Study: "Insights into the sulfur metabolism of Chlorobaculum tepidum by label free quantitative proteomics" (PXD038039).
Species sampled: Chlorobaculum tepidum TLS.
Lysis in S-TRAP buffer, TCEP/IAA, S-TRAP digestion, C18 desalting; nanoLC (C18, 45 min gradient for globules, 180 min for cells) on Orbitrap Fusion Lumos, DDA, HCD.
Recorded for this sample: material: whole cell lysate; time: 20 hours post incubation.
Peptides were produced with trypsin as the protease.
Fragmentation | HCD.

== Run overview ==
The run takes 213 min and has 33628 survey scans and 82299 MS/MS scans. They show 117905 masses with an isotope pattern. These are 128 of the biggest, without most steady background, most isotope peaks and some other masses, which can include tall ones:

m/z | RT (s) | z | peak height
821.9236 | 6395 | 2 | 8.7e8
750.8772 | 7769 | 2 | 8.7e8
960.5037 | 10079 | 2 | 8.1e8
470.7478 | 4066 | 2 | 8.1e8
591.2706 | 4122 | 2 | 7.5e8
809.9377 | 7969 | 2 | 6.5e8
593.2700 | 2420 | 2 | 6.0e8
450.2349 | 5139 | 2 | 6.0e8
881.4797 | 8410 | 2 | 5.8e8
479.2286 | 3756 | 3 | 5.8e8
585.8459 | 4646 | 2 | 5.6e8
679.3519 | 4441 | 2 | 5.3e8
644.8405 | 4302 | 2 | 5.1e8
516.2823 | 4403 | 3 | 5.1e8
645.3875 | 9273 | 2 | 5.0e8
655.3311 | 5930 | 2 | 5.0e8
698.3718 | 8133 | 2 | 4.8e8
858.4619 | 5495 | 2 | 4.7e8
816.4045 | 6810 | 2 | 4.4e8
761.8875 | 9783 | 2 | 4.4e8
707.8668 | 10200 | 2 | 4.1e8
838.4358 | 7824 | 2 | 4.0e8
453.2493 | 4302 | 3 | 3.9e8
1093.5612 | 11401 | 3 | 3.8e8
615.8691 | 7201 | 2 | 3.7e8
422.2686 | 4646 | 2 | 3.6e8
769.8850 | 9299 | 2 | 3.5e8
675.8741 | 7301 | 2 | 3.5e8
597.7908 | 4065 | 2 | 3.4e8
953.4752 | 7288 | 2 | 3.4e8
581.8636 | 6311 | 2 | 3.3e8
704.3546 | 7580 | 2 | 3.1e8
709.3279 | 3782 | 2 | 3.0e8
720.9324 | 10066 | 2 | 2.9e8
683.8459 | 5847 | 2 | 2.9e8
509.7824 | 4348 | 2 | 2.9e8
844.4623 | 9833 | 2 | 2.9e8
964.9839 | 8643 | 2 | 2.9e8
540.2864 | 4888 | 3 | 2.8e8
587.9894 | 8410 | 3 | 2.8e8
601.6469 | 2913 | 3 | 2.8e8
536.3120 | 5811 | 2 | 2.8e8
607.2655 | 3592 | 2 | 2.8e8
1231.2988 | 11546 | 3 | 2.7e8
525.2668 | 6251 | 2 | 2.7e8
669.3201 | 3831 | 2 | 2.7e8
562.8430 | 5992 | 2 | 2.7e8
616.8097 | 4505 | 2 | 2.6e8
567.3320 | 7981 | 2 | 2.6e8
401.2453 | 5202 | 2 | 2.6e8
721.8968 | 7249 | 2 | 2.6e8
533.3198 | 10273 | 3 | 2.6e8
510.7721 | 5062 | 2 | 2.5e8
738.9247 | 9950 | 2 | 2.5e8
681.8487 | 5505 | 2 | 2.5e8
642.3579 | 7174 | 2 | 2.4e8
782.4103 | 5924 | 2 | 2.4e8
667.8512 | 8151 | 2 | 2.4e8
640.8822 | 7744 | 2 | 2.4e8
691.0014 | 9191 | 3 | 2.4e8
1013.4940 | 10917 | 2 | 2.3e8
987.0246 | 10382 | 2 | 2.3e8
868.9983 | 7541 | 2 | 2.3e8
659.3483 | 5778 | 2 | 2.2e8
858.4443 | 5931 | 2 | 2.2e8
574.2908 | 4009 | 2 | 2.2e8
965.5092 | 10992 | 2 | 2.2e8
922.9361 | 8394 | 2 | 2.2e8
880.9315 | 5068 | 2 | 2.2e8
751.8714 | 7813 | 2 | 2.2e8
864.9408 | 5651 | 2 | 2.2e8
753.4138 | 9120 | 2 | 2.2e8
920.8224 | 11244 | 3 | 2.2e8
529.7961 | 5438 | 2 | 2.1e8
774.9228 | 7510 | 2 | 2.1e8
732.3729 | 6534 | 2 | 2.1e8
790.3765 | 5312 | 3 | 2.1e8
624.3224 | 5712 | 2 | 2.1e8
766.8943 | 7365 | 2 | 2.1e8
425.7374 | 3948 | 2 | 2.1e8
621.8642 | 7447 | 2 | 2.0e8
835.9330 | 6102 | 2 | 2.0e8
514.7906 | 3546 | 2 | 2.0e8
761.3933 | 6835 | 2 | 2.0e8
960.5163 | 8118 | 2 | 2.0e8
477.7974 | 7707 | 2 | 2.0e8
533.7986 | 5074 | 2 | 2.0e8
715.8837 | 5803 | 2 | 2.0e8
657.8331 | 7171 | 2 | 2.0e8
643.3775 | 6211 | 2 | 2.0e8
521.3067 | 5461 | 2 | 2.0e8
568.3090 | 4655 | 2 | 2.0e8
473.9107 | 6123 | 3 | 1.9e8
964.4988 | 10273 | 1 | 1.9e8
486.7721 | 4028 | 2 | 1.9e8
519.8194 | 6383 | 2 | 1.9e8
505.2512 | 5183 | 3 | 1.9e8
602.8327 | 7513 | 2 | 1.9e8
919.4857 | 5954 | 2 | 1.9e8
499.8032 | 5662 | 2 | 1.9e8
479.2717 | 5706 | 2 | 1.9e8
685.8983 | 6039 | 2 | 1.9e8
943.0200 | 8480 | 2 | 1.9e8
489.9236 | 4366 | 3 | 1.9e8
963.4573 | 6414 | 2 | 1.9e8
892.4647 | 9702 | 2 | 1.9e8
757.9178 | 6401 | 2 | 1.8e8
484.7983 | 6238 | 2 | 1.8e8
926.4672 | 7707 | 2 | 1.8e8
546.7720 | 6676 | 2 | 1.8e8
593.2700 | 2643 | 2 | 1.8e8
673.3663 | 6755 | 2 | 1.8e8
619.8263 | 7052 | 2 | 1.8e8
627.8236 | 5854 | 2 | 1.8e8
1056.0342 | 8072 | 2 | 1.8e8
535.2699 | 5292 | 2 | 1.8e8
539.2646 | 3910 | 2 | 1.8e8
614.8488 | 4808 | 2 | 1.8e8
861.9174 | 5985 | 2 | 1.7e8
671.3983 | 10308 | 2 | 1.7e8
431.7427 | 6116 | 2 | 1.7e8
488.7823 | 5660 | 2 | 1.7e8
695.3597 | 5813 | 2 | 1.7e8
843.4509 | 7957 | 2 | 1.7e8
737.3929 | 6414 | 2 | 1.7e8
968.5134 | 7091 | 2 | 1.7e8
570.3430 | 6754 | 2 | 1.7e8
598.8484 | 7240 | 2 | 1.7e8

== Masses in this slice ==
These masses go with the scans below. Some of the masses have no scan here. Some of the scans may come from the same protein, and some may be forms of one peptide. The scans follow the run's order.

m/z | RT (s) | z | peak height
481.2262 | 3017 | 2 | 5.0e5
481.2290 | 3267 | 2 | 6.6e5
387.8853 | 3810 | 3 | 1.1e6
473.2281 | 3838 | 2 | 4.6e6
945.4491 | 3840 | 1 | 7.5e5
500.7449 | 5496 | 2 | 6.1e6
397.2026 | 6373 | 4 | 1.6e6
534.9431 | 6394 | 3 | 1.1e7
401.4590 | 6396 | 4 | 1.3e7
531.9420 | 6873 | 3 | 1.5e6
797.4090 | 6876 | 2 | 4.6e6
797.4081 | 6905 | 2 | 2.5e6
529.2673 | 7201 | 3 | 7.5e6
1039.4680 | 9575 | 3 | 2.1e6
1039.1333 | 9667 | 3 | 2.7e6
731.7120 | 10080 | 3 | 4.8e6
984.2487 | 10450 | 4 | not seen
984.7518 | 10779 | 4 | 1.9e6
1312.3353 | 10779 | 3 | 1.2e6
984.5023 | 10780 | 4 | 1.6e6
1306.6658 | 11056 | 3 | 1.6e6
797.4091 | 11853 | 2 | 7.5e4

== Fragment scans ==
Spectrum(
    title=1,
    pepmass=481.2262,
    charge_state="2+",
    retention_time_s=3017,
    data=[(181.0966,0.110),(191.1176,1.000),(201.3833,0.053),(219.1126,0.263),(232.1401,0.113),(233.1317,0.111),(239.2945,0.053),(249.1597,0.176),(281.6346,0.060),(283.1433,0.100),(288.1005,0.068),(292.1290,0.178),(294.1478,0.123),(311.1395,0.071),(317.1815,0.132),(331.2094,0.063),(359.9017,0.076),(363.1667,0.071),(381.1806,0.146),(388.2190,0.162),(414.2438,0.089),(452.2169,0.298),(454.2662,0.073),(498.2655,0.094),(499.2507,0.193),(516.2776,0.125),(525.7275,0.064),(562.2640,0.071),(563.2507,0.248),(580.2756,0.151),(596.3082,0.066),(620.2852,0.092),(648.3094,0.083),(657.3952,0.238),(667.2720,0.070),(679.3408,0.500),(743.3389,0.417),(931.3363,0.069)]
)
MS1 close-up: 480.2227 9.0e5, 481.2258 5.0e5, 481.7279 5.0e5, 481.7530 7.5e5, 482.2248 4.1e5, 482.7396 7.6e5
Shortlist:
* AFYQASM[+15.9949]K - 0.99
From: Elongation factor P (efp, Q8KG11)
Peak identities:
- a2, 191.12
- b2, 219.11
- y5-H2O²⁺, 281.63
- FY-CO internal, 283.14
- YQ internal, 292.13
- y2, 294.15
- FY internal, 311.14
- y3-CH4SO, 317.18
- y3-H2O, 363.17
- y3, 381.18
- y4-CH4SO, 388.22
- y4, 452.22
- y5-CH4SO, 516.28
- y5-H2O, 562.26
- y5, 580.28
- y6-CH4SO, 679.34
- y6, 743.34

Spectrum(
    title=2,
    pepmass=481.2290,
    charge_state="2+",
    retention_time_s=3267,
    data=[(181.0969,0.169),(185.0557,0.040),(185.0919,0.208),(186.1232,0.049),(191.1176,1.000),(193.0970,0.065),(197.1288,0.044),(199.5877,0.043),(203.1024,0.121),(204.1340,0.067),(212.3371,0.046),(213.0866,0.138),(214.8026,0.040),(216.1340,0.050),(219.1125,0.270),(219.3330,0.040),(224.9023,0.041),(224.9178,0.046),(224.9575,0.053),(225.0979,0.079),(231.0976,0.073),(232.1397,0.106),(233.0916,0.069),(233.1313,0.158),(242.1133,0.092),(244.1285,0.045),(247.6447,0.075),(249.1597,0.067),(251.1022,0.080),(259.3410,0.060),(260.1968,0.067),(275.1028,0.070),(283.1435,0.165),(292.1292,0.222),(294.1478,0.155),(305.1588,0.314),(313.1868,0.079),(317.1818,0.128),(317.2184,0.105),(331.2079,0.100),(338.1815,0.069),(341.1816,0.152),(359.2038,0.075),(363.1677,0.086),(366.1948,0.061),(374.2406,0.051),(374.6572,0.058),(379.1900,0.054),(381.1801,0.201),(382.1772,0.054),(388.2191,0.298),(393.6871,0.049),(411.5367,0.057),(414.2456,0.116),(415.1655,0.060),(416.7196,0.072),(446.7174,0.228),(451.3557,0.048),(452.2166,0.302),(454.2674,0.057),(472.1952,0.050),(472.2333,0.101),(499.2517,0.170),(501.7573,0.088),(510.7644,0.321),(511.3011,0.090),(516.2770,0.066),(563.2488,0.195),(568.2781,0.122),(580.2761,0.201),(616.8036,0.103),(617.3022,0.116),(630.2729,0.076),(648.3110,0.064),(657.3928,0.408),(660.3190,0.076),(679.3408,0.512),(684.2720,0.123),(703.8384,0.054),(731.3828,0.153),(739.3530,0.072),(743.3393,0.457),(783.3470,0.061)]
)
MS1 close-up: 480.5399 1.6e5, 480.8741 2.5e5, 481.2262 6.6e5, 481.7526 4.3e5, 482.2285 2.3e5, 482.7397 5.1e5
The same precursor as scan 1, but 4 min later. The peaks in common include that scan's b2, y2, y3, y4, y5 and y6.
Shortlist:
* AFYQASM[+15.9949]K - 0.90
From: Elongation factor P (efp, Q8KG11)
Peak identities:
- a2, 191.12
- b2, 219.11
- y2, 294.15
- y3-CH4SO, 317.18
- y3-H2O, 363.17
- y3, 381.18
- b3, 382.18
- y4-CH4SO, 388.22
- y4, 452.22
- y5-CH4SO, 516.28
- y5-NH3, 563.25
- y5, 580.28
- y6-CH4SO, 679.34
- y6, 743.34

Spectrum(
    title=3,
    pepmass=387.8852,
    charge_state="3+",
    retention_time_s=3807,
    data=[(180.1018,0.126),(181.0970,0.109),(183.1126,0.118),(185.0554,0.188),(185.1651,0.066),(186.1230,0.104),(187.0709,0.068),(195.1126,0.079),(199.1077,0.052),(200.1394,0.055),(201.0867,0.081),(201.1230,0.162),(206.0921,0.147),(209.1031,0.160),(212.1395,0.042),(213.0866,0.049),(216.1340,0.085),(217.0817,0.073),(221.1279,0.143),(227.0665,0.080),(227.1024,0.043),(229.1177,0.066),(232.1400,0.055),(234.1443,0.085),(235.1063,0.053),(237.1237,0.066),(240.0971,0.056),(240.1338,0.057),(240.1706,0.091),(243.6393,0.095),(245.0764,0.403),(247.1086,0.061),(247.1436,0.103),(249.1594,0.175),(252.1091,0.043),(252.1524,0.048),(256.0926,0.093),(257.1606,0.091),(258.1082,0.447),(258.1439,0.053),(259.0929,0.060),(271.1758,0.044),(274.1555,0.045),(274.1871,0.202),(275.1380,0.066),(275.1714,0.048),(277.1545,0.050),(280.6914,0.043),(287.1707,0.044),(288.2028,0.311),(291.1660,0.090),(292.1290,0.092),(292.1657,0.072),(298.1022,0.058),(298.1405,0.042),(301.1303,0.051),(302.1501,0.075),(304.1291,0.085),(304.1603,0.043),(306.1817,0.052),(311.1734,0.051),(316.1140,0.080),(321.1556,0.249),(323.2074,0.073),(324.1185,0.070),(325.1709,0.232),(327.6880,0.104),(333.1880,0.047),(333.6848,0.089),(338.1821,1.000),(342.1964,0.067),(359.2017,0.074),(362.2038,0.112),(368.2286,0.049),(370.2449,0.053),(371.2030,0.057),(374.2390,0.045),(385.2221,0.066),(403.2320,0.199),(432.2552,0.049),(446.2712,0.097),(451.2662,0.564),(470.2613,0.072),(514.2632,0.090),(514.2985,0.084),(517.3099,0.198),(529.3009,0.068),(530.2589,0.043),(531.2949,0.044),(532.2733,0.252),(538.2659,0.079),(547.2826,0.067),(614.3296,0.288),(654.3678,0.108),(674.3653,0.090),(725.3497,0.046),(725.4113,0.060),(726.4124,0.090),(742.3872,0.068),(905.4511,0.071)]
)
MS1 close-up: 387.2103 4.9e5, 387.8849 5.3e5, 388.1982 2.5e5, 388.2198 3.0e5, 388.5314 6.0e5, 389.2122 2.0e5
Shortlist:
* KKYQYLYR - 0.99
From: Elongation factor P (efp, Q8KG11)
Peak identities:
- b2-NH3, 240.17
- y2-NH3, 321.16
- y2, 338.18
- b3-NH3, 403.23
- y3, 451.27
- b4-NH3, 531.29
- y4, 614.33
- y5, 742.39
- y6, 905.45
Probable co-eluting peptide: IGTYAHAISAR, 3+, precursor 387.21. Ions: y3 333.19, y4 446.27, y5 517.31, y6 654.37

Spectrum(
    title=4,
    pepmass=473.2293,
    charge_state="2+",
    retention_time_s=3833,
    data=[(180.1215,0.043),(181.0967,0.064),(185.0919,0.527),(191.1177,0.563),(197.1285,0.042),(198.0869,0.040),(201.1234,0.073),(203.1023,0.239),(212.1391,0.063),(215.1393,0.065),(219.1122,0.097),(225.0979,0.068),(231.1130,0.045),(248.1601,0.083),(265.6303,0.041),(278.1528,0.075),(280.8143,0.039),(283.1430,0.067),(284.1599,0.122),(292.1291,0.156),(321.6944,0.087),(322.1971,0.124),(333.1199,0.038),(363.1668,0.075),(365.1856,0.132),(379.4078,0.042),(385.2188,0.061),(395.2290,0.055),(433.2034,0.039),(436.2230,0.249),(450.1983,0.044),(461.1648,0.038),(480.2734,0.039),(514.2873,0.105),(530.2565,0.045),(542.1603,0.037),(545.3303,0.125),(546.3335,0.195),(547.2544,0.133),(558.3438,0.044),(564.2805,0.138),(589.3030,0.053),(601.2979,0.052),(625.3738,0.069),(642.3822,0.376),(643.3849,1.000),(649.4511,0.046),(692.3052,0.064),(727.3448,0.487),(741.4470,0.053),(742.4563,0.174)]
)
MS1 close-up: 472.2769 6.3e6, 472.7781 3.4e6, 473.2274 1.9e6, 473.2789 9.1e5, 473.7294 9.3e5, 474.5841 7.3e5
Relative to scan 1, this peptide measures about 15.99 Da lighter. Shared peaks include that scan's b2. Moved by the same mass: scan 1's y2 to 278.15, y3 to 365.19, y4 to 436.22, y5 to 564.28, y6 to 727.34.
Shortlist:
* AFYQASMK - 0.99
From: Elongation factor P (efp, Q8KG11)
Peak identities:
- a2, 191.12
- b2, 219.11
- y2, 278.15
- YQA internal, 363.17
- y3, 365.19
- y4, 436.22
- YQAS internal, 450.20
- y5-NH3, 547.25
- y5, 564.28
- y6, 727.34

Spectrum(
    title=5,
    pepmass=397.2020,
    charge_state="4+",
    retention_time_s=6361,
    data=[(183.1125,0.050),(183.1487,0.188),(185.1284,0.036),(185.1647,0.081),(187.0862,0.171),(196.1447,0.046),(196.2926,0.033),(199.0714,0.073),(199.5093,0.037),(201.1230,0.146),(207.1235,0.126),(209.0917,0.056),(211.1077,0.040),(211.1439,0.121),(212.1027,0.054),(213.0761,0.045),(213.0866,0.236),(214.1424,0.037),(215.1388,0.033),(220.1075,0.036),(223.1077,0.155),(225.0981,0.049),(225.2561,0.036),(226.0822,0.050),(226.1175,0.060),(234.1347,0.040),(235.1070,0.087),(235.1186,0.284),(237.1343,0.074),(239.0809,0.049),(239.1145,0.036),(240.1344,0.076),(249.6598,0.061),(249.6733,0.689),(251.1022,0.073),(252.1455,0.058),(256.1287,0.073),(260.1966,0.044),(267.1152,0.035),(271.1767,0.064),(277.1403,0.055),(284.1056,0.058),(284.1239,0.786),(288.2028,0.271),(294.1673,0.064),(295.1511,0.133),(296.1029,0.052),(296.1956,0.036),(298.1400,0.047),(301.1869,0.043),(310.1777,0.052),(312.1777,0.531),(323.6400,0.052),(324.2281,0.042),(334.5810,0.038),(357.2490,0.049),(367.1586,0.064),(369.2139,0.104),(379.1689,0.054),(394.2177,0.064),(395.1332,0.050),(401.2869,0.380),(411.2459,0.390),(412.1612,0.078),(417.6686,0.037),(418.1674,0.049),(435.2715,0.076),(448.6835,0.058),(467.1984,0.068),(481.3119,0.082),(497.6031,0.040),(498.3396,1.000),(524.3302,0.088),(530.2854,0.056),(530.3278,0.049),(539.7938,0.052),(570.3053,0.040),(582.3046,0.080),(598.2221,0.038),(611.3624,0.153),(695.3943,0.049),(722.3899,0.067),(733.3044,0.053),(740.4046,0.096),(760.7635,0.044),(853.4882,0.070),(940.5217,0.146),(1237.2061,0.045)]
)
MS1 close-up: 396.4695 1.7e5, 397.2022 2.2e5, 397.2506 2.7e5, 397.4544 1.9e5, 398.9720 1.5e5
Shortlist:
* WN[-17.0265]GAPHSIESLVHR - 0.65
From: Elongation factor P (efp, Q8KG11), if the peptide is right
Peak identities:
- N[-17.0265]GA internal, 226.08
- GAP internal, 226.12
- b2, 284.11
- y2-H2O, 294.17
- y2-NH3, 295.15
- y2, 312.18
- b6²⁺, 323.64
- b7²⁺, 367.16
- y3-NH3, 394.22
- b4-NH3, 395.13
- y3, 411.25
- b4, 412.16
- y4, 524.33
- y9-H2O²⁺, 530.29
- y5, 611.36
- y6-H2O, 722.39
- b7, 733.30
- y6, 740.40
- y7, 853.49
- y8, 940.52

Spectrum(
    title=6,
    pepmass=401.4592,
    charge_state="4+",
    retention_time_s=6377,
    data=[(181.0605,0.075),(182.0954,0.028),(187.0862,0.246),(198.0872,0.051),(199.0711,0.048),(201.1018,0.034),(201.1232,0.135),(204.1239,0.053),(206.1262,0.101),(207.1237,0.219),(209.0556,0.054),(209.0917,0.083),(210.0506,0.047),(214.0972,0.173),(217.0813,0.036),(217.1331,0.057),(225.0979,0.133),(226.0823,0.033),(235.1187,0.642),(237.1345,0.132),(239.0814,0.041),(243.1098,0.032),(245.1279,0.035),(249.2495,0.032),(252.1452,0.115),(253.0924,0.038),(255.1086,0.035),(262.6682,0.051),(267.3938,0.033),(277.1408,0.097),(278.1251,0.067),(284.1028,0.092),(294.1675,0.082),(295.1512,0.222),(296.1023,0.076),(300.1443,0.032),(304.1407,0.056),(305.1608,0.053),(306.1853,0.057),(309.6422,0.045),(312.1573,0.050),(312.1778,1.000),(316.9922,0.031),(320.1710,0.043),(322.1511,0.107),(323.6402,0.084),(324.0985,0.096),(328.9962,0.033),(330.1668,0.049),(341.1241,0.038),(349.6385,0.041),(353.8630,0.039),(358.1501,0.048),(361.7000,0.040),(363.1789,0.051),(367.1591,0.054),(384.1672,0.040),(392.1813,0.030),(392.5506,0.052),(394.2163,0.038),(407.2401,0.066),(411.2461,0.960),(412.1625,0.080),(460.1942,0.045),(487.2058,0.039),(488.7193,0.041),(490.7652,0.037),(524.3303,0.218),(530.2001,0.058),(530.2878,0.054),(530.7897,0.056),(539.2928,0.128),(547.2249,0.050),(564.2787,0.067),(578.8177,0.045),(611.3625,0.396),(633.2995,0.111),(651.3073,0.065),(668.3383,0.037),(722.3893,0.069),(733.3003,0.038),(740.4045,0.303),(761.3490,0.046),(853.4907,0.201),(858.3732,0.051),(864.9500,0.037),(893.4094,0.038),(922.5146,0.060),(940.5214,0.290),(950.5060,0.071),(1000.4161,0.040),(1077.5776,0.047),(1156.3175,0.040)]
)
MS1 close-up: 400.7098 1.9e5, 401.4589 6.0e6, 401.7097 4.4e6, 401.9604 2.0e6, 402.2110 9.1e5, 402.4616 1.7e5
Shortlist:
* WNGAPHSIESLVHR - 0.99
From: Elongation factor P (efp, Q8KG11)
Peak identities:
- ES-H2O internal, 199.07
- SI internal, 201.12
- y3²⁺, 206.13
- PH-CO internal, 207.12
- ES internal, 217.08
- HS internal, 225.10
- PH internal, 235.12
- VH internal, 237.13
- NGA internal, 243.11
- y4²⁺, 262.67
- b2-NH3, 284.10
- y2-H2O, 294.17
- y2-NH3, 295.15
- PHS-H2O internal, 304.14
- y5²⁺, 306.19
- SIE-H2O internal, 312.16
- y2, 312.18
- PHS internal, 322.15
- b6-NH3²⁺, 323.64
- SIE internal, 330.17
- b3-NH3, 341.12
- b3, 358.15
- y6-H2O²⁺, 361.70
- GAPH internal, 363.18
- b7-NH3²⁺, 367.16
- y3-NH3, 394.22
- y3, 411.25
- b4-NH3, 412.16
- y4, 524.33
- y9-H2O²⁺, 530.29
- y9-H2O²⁺ iso1, 530.79
- y9²⁺, 539.29
- PHSIE internal, 564.28
- y10-H2O²⁺, 578.82
- y5, 611.36
- PHSIES internal, 651.31
- y6-H2O, 722.39
- b7-NH3, 733.30
- y6, 740.40
- y7, 853.49
- y8-H2O, 922.51
- y8, 940.52
- y9, 1077.58

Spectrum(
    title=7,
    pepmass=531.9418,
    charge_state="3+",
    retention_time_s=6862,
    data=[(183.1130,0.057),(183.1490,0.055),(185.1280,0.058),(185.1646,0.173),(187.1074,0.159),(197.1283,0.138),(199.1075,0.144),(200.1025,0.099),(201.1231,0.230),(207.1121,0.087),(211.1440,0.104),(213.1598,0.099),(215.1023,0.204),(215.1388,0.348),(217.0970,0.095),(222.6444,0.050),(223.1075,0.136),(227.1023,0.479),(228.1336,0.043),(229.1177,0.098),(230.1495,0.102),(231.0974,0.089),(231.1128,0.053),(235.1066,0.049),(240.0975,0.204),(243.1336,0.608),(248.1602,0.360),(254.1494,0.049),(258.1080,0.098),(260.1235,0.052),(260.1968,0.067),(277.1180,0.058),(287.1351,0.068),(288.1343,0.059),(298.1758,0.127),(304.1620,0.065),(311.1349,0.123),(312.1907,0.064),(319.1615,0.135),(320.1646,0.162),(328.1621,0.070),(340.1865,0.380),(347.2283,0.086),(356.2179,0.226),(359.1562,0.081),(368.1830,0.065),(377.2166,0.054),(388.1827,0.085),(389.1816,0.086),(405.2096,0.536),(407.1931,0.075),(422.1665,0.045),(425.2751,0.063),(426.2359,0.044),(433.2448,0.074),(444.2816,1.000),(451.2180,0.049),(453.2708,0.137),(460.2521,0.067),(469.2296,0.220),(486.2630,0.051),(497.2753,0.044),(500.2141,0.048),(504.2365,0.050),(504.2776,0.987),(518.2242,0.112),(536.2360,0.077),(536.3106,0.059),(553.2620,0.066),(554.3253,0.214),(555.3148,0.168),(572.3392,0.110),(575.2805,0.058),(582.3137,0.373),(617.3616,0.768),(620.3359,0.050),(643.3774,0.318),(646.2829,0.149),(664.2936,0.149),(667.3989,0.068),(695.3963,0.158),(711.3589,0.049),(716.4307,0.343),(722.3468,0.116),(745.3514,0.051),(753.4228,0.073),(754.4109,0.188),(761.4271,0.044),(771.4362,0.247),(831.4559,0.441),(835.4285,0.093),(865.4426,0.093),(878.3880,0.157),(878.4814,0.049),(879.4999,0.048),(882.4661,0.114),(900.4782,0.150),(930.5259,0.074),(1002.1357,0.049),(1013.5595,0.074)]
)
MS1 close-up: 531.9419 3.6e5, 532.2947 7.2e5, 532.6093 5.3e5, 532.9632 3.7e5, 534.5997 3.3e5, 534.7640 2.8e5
Shortlist:
* FSATEQVDVIVTER - 0.99
From: Elongation factor P (efp, Q8KG11)
Peak identities:
- a2, 207.11
- b2-H2O, 217.10
- b2, 235.11
- SAT internal, 260.12
- y2-NH3, 287.14
- b3-H2O, 288.13
- y2, 304.16
- TEQ internal, 359.16
- y3-NH3, 388.18
- b4-H2O, 389.18
- y3, 405.21
- b4, 407.19
- y4-H2O, 486.26
- y4, 504.28
- b5-H2O, 518.22
- b5, 536.24
- y5, 617.36
- b6-H2O, 646.28
- b6, 664.29
- y6, 716.43
- b7-H2O, 745.35
- y7, 831.46
- b8, 878.39
- y8, 930.53

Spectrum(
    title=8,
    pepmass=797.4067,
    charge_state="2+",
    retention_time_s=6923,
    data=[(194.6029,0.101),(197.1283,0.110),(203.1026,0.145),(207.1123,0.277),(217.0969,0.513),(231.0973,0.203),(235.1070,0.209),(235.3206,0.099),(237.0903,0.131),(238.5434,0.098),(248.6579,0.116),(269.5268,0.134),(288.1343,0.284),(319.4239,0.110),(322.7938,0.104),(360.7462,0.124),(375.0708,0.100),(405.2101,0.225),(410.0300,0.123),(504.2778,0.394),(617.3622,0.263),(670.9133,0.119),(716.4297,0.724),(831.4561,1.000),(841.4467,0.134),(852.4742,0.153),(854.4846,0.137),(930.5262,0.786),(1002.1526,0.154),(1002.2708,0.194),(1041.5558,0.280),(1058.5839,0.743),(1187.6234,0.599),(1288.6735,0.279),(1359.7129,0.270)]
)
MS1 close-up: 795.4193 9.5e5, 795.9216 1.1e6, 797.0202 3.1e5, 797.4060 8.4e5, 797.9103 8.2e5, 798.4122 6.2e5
The same neutral mass as scan 7, in a different charge state. Recurring here: that scan's b2, y3, y4, y5, y6, y7 and y8.
Shortlist:
* FSATEQVDVIVTER - 0.99
From: Elongation factor P (efp, Q8KG11)
Peak identities:
- TE-CO internal, 203.10
- a2, 207.11
- b2-H2O, 217.10
- TE internal, 231.10
- b2, 235.11
- b3-H2O, 288.13
- y3, 405.21
- y4, 504.28
- y5, 617.36
- y6, 716.43
- y7, 831.46
- y8, 930.53
- y9-NH3, 1041.56
- y9, 1058.58
- y10, 1187.62
- y11, 1288.67
- y12, 1359.71

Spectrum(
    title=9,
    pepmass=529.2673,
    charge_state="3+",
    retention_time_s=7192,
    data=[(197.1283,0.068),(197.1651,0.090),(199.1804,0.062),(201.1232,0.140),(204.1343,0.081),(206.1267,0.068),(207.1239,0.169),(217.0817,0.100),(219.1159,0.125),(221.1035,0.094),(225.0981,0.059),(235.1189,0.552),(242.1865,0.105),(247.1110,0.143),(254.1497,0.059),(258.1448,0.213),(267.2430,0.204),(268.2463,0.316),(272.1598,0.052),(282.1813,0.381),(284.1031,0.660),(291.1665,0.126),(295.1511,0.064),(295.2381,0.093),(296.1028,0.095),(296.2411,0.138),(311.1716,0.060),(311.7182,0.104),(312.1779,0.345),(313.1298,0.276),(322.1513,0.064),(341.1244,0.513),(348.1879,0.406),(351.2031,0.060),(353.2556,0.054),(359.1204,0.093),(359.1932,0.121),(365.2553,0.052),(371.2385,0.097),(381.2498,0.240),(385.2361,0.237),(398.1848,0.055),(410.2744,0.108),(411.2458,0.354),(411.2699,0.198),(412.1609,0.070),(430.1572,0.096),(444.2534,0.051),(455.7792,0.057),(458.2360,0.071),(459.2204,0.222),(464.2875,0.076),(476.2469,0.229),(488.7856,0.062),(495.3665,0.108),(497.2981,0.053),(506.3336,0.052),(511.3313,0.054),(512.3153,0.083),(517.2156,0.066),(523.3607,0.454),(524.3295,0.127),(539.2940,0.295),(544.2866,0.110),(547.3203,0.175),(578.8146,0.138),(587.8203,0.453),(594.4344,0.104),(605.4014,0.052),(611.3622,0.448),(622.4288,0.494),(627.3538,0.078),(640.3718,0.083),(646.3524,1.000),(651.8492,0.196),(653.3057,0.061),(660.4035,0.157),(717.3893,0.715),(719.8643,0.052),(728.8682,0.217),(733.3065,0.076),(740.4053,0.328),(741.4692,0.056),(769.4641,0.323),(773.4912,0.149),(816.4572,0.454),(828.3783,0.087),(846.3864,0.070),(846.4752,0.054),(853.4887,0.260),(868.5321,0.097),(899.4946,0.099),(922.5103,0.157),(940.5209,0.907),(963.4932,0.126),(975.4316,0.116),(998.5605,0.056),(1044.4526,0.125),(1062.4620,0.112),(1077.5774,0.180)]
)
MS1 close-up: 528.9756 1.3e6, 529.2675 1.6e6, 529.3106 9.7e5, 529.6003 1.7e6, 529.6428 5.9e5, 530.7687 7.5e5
Relative to scan 6, this peptide measures about 17.03 Da lighter. Shared peaks include that scan's y3²⁺, y4, y5, y6, y7, y8, y9 and y9²⁺. Moved by the same mass: scan 6's b3 to 341.12.
Shortlist:
* WN[-17.0265]GAPHSIESLVHR - 0.75
From: Elongation factor P (efp, Q8KG11), if the peptide is right
Peak identities:
- y3²⁺, 206.13
- b2, 284.10
- y2-NH3, 295.15
- y2, 312.18
- a3, 313.13
- PHS internal, 322.15
- b3, 341.12
- y3, 411.25
- b4, 412.16
- y4, 524.33
- y9²⁺, 539.29
- y10-H2O²⁺, 578.81
- y10²⁺, 587.82
- y5, 611.36
- y12²⁺, 651.85
- b7, 733.31
- y6, 740.41
- b8-H2O, 828.38
- b8, 846.39
- y7, 853.49
- y8-H2O, 922.51
- y8, 940.52
- b9, 975.43
- b10-H2O, 1044.45
- b10, 1062.46
- y9, 1077.58

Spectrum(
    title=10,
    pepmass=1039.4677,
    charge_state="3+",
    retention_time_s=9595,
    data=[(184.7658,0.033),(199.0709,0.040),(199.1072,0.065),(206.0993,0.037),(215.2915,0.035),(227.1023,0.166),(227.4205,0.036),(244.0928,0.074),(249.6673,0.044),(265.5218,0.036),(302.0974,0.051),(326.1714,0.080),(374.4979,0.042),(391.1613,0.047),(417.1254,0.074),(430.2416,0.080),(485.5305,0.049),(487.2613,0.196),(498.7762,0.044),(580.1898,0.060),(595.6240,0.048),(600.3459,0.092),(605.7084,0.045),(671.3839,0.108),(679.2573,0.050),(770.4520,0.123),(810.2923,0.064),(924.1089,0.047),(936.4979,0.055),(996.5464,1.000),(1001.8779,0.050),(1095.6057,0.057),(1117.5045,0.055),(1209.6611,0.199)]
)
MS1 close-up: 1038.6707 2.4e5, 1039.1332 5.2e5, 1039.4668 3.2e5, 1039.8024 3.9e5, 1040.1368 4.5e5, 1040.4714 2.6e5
Shortlist:
* DGEDYVMM[+15.9949]DTETFDQINVPEVAIGPASR isolated at M+1 - 0.75
* DGEDYVM[+15.9949]MDTETFDQINVPEVAIGPASR isolated at M+1 - 0.10
These differ only in where the modification sits.
From: Elongation factor P (efp, Q8KG11)
Peak identities (top candidate):
- PE-CO internal, 199.11
- PE internal, 227.10
- DQ internal, 244.09
- b3, 302.10
- VPE internal, 326.17
- FDQ internal, 391.16
- b4, 417.13
- y4, 430.24
- y5, 487.26
- y10²⁺, 498.78
- b5, 580.19
- y6, 600.35
- y7, 671.38
- b6, 679.26
- y8, 770.45
- b7, 810.29
- y10, 996.55
- y11, 1095.61
- y12, 1209.66

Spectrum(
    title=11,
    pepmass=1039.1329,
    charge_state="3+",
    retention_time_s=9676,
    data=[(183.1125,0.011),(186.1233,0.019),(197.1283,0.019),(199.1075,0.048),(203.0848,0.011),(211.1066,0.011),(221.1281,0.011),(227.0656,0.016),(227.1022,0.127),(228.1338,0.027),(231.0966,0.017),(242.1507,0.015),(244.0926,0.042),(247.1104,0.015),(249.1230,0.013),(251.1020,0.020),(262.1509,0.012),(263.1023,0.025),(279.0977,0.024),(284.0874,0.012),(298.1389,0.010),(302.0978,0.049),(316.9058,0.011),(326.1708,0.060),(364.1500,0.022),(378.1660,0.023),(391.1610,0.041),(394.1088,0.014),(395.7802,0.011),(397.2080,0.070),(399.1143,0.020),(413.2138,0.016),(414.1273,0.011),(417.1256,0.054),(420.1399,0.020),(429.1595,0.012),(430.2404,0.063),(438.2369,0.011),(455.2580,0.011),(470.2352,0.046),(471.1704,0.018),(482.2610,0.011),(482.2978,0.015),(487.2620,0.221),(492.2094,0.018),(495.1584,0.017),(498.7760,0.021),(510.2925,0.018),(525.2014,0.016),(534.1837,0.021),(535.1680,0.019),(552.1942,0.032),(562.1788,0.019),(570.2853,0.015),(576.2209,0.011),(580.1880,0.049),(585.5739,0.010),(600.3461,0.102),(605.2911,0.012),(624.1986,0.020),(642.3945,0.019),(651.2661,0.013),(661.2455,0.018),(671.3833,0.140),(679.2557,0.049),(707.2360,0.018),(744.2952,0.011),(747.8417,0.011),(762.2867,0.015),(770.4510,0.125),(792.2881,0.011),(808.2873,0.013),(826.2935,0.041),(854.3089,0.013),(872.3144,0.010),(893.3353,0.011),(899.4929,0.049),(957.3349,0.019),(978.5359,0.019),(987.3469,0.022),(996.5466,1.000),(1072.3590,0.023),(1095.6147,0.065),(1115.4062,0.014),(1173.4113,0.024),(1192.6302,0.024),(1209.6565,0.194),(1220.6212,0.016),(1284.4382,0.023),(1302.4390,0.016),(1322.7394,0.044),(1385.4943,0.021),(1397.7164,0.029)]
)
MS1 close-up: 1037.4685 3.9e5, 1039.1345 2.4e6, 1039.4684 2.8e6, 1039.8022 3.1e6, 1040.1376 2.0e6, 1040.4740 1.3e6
Shortlist:
* DGEDYVM[+15.9949]MDTETFDQINVPEVAIGPASR - 0.90
* DGEDYVMM[+15.9949]DTETFDQINVPEVAIGPASR - 0.10
These differ only in where the modification sits.
From: Elongation factor P (efp, Q8KG11)
Peak identities (top candidate):
- VP internal, 197.13
- PE-CO internal, 199.11
- TF-CO internal, 221.13
- PE internal, 227.10
- IN internal, 228.13
- TE internal, 231.10
- QI internal, 242.15
- DQ internal, 244.09
- VM[+15.9949] internal, 247.11
- TF internal, 249.12
- DY-CO internal, 251.10
- y2, 262.15
- FD internal, 263.10
- DY internal, 279.10
- b3-H2O, 284.09
- b3, 302.10
- VPE internal, 326.17
- TFD internal, 364.15
- DYV internal, 378.17
- FDQ internal, 391.16
- M[+15.9949]MD internal, 394.11
- PEVA internal, 397.21
- b4-H2O, 399.11
- y4-NH3, 413.21
- b4, 417.13
- y4, 430.24
- QINV internal, 455.26
- y5-NH3, 470.24
- y5, 487.26
- TFDQ internal, 492.21
- M[+15.9949]MDT internal, 495.16
- y10²⁺, 498.78
- PEVAI internal, 510.29
- DYVM[+15.9949] internal, 525.20
- a5, 552.19
- b5-H2O, 562.18
- b5, 580.19
- y6, 600.35
- a6, 651.27
- b6-H2O, 661.25
- y7, 671.38
- b6, 679.26
- y8, 770.45
- b7-H2O, 808.29
- b7, 826.29
- b8-CH4SO, 893.34
- y9, 899.49
- b8, 957.33
- y10-H2O, 978.54
- y10, 996.55
- b9, 1072.36
- y11, 1095.61
- b10, 1173.41
- y12-NH3, 1192.63
- y12, 1209.66
- b11-H2O, 1284.44
- b11, 1302.44
- y13, 1322.74
- b12-H2O, 1385.49

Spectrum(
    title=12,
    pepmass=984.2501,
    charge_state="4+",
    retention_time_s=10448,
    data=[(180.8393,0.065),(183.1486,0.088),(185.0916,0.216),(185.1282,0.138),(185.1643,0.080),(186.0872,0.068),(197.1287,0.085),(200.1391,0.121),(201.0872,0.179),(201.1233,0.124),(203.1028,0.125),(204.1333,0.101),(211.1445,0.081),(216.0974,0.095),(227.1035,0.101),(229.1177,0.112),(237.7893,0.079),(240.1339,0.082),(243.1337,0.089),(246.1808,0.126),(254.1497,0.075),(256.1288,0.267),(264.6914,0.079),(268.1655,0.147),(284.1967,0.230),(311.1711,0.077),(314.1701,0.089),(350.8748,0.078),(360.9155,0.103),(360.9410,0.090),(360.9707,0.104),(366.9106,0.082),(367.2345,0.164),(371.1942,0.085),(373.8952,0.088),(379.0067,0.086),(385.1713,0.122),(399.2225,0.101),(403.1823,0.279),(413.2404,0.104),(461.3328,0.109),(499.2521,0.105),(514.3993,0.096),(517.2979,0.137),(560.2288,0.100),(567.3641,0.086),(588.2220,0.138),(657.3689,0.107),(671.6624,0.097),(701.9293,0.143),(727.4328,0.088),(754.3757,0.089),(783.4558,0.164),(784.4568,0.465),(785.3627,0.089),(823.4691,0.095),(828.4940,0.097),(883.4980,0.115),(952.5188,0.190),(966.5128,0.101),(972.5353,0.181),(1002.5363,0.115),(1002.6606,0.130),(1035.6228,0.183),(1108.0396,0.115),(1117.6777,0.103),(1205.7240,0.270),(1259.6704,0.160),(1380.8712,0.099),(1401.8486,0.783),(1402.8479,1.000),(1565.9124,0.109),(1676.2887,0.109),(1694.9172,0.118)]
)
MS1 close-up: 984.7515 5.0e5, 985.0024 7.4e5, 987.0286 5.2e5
Shortlist:
* AVIAAENIEAEVQKVEDM[+15.9949]QQIVSYGVMSTPGLVVDGK - 0.55
* AVIAAENIEAEVQKVEDMQQIVSYGVM[+15.9949]STPGLVVDGK - 0.05
These differ only in where the modification sits.
From: Glutaredoxin family protein (CT1727, Q8KBQ7), if the peptide is right
Peak identities (top candidate):
- y2, 204.13
- b3, 284.20
- y5, 517.30
- y8, 784.46
- y10, 972.54
- y13, 1259.67

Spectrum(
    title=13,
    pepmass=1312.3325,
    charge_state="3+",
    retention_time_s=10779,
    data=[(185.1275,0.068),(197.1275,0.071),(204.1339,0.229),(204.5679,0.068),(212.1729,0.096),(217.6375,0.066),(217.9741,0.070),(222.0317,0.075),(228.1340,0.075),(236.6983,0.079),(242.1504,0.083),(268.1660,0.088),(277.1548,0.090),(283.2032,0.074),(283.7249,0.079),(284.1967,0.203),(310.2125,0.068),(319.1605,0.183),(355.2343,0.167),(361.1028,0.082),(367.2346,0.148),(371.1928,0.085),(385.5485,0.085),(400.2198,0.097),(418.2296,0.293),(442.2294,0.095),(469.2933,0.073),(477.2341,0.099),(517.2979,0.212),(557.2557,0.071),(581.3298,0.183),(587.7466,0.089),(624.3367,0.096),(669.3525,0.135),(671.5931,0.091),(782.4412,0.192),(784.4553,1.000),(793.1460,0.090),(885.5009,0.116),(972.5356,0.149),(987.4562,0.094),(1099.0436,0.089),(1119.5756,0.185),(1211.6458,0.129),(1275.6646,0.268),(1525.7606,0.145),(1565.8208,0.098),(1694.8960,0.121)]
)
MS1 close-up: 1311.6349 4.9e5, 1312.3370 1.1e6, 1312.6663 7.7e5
Shortlist:
* AVIAAENIEAEVQKVEDMQQIVSYGVM[+15.9949]STPGLVVDGK isolated at M+1 - 0.90
From: Glutaredoxin family protein (CT1727, Q8KBQ7)
Peak identities:
- IA internal, 185.13
- y2, 204.13
- NI internal, 228.13
- QI internal, 242.15
- PGL internal, 268.17
- b3, 284.20
- y3, 319.16
- b4, 355.23
- PGLV internal, 367.23
- VVDG internal, 371.19
- y4-H2O, 400.22
- y4, 418.23
- y5, 517.30
- PGLVVD internal, 581.33
- b7, 669.35
- b8, 782.44
- y8, 784.46
- y9, 885.50
- y10, 972.54
- b20²⁺, 1099.04
- y11, 1119.58
- y13, 1275.66
- y15, 1525.76
- b16, 1694.90

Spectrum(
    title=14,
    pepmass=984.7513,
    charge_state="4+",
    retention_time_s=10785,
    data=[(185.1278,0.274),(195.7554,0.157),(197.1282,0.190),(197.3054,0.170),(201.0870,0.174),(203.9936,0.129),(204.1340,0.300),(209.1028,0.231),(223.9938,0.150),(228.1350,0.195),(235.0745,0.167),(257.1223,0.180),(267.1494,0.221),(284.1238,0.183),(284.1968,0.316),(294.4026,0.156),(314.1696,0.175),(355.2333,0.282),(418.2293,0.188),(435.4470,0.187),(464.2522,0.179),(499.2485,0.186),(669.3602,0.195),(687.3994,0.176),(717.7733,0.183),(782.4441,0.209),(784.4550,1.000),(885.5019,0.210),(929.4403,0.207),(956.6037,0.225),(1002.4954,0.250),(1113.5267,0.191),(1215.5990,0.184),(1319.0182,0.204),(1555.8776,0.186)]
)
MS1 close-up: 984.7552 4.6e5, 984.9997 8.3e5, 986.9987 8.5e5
Shortlist:
* AVIAAENIEAEVQKVEDMQQIVSYGVM[+15.9949]STPGLVVDGK isolated at M+2 - 0.45
* AVIAAENIEAEVQKVEDM[+15.9949]QQIVSYGVMSTPGLVVDGK isolated at M+2 - 0.40
These differ only in where the modification sits.
From: Glutaredoxin family protein (CT1727, Q8KBQ7)
Peak identities (top candidate):
- y2, 204.13
- b3, 284.20
- IEA internal, 314.17
- b4, 355.23
- y4, 418.23
- b7, 669.36
- y7, 687.40
- b8, 782.44
- y8, 784.46
- y9, 885.50

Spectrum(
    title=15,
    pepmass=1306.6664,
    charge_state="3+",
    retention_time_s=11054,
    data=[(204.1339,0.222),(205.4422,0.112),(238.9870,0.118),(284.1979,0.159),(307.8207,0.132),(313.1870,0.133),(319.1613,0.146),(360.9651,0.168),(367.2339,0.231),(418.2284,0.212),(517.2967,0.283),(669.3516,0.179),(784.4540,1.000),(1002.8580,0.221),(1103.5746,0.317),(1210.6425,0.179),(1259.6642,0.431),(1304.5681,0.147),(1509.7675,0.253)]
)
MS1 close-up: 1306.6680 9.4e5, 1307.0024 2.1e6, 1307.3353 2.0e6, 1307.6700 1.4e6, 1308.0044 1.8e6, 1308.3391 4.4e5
Shortlist:
* AVIAAENIEAEVQKVEDMQQIVSYGVMSTPGLVVDGK - 0.90
From: Glutaredoxin family protein (CT1727, Q8KBQ7)
Peak identities:
- y2, 204.13
- b3, 284.20
- y3, 319.16
- PGLV internal, 367.23
- y4, 418.23
- y5, 517.30
- b7, 669.35
- y8, 784.45
- y11, 1103.57
- y13, 1259.66
- y15, 1509.77

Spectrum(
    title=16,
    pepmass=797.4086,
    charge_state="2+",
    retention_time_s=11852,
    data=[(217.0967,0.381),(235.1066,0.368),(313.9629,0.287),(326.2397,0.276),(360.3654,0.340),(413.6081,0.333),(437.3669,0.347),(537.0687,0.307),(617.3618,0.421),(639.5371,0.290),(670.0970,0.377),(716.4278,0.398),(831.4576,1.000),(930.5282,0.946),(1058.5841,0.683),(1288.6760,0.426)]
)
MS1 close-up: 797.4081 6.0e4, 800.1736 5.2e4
Same neutral mass as scan 7, in a different charge state, but 83 min later. Shared peaks include that scan's b2, y5, y6, y7 and y8.
Shortlist:
* FSATEQVDVIVTER - 0.99
From: Elongation factor P (efp, Q8KG11)
Peak identities:
- b2-H2O, 217.10
- b2, 235.11
- y5, 617.36
- y6, 716.43
- y7, 831.46
- y8, 930.53
- y9, 1058.58
- y11, 1288.68

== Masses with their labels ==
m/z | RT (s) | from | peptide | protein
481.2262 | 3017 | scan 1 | AFYQASM[+15.9949]K | efp
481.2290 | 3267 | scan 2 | AFYQASM[+15.9949]K | efp
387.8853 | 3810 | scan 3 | KKYQYLYR | efp
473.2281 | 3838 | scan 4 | AFYQASMK | efp
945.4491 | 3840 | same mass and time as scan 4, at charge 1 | AFYQASMK | efp
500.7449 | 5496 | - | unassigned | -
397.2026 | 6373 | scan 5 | WN[-17.0265]GAPHSIESLVHR (uncertain) | efp, if the peptide is right
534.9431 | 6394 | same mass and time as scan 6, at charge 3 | WNGAPHSIESLVHR | efp
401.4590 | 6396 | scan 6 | WNGAPHSIESLVHR | efp
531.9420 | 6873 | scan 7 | FSATEQVDVIVTER | efp
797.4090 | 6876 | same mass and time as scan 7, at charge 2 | FSATEQVDVIVTER | efp
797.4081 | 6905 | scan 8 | FSATEQVDVIVTER | efp
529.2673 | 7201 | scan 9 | WN[-17.0265]GAPHSIESLVHR (uncertain) | efp, if the peptide is right
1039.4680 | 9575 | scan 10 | DGEDYVMM[+15.9949]DTETFDQINVPEVAIGPASR isolated at M+1 (site uncertain) | efp
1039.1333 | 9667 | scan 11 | DGEDYVM[+15.9949]MDTETFDQINVPEVAIGPASR (site uncertain) | efp
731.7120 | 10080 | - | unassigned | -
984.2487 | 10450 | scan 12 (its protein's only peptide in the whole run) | AVIAAENIEAEVQKVEDM[+15.9949]QQIVSYGVMSTPGLVVDGK (uncertain) | Glutaredoxin family protein (Q8KBQ7), if the peptide is right (rests on one peptide)
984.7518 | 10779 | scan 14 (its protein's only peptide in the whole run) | AVIAAENIEAEVQKVEDMQQIVSYGVM[+15.9949]STPGLVVDGK isolated at M+2 (site uncertain) | Glutaredoxin family protein (Q8KBQ7) (rests on one peptide)
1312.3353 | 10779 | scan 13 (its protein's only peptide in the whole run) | AVIAAENIEAEVQKVEDMQQIVSYGVM[+15.9949]STPGLVVDGK isolated at M+1 | Glutaredoxin family protein (Q8KBQ7) (rests on one peptide)
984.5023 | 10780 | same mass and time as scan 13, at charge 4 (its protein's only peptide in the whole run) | AVIAAENIEAEVQKVEDMQQIVSYGVM[+15.9949]STPGLVVDGK isolated at M+1 | Glutaredoxin family protein (Q8KBQ7) (rests on one peptide)
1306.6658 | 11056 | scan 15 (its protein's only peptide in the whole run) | AVIAAENIEAEVQKVEDMQQIVSYGVMSTPGLVVDGK | Glutaredoxin family protein (Q8KBQ7) (rests on one peptide)
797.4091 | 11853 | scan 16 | FSATEQVDVIVTER | efp

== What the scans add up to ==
- Scans 1, 2, 3, 4, 6, 7, 8, 10, 11 and 16: 5 peptides of Elongation factor P (efp, Q8KG11). These scans cover residues 15-28, 35-42 and 54-103 of its 188 residues. Scans 5 and 9 may belong here too.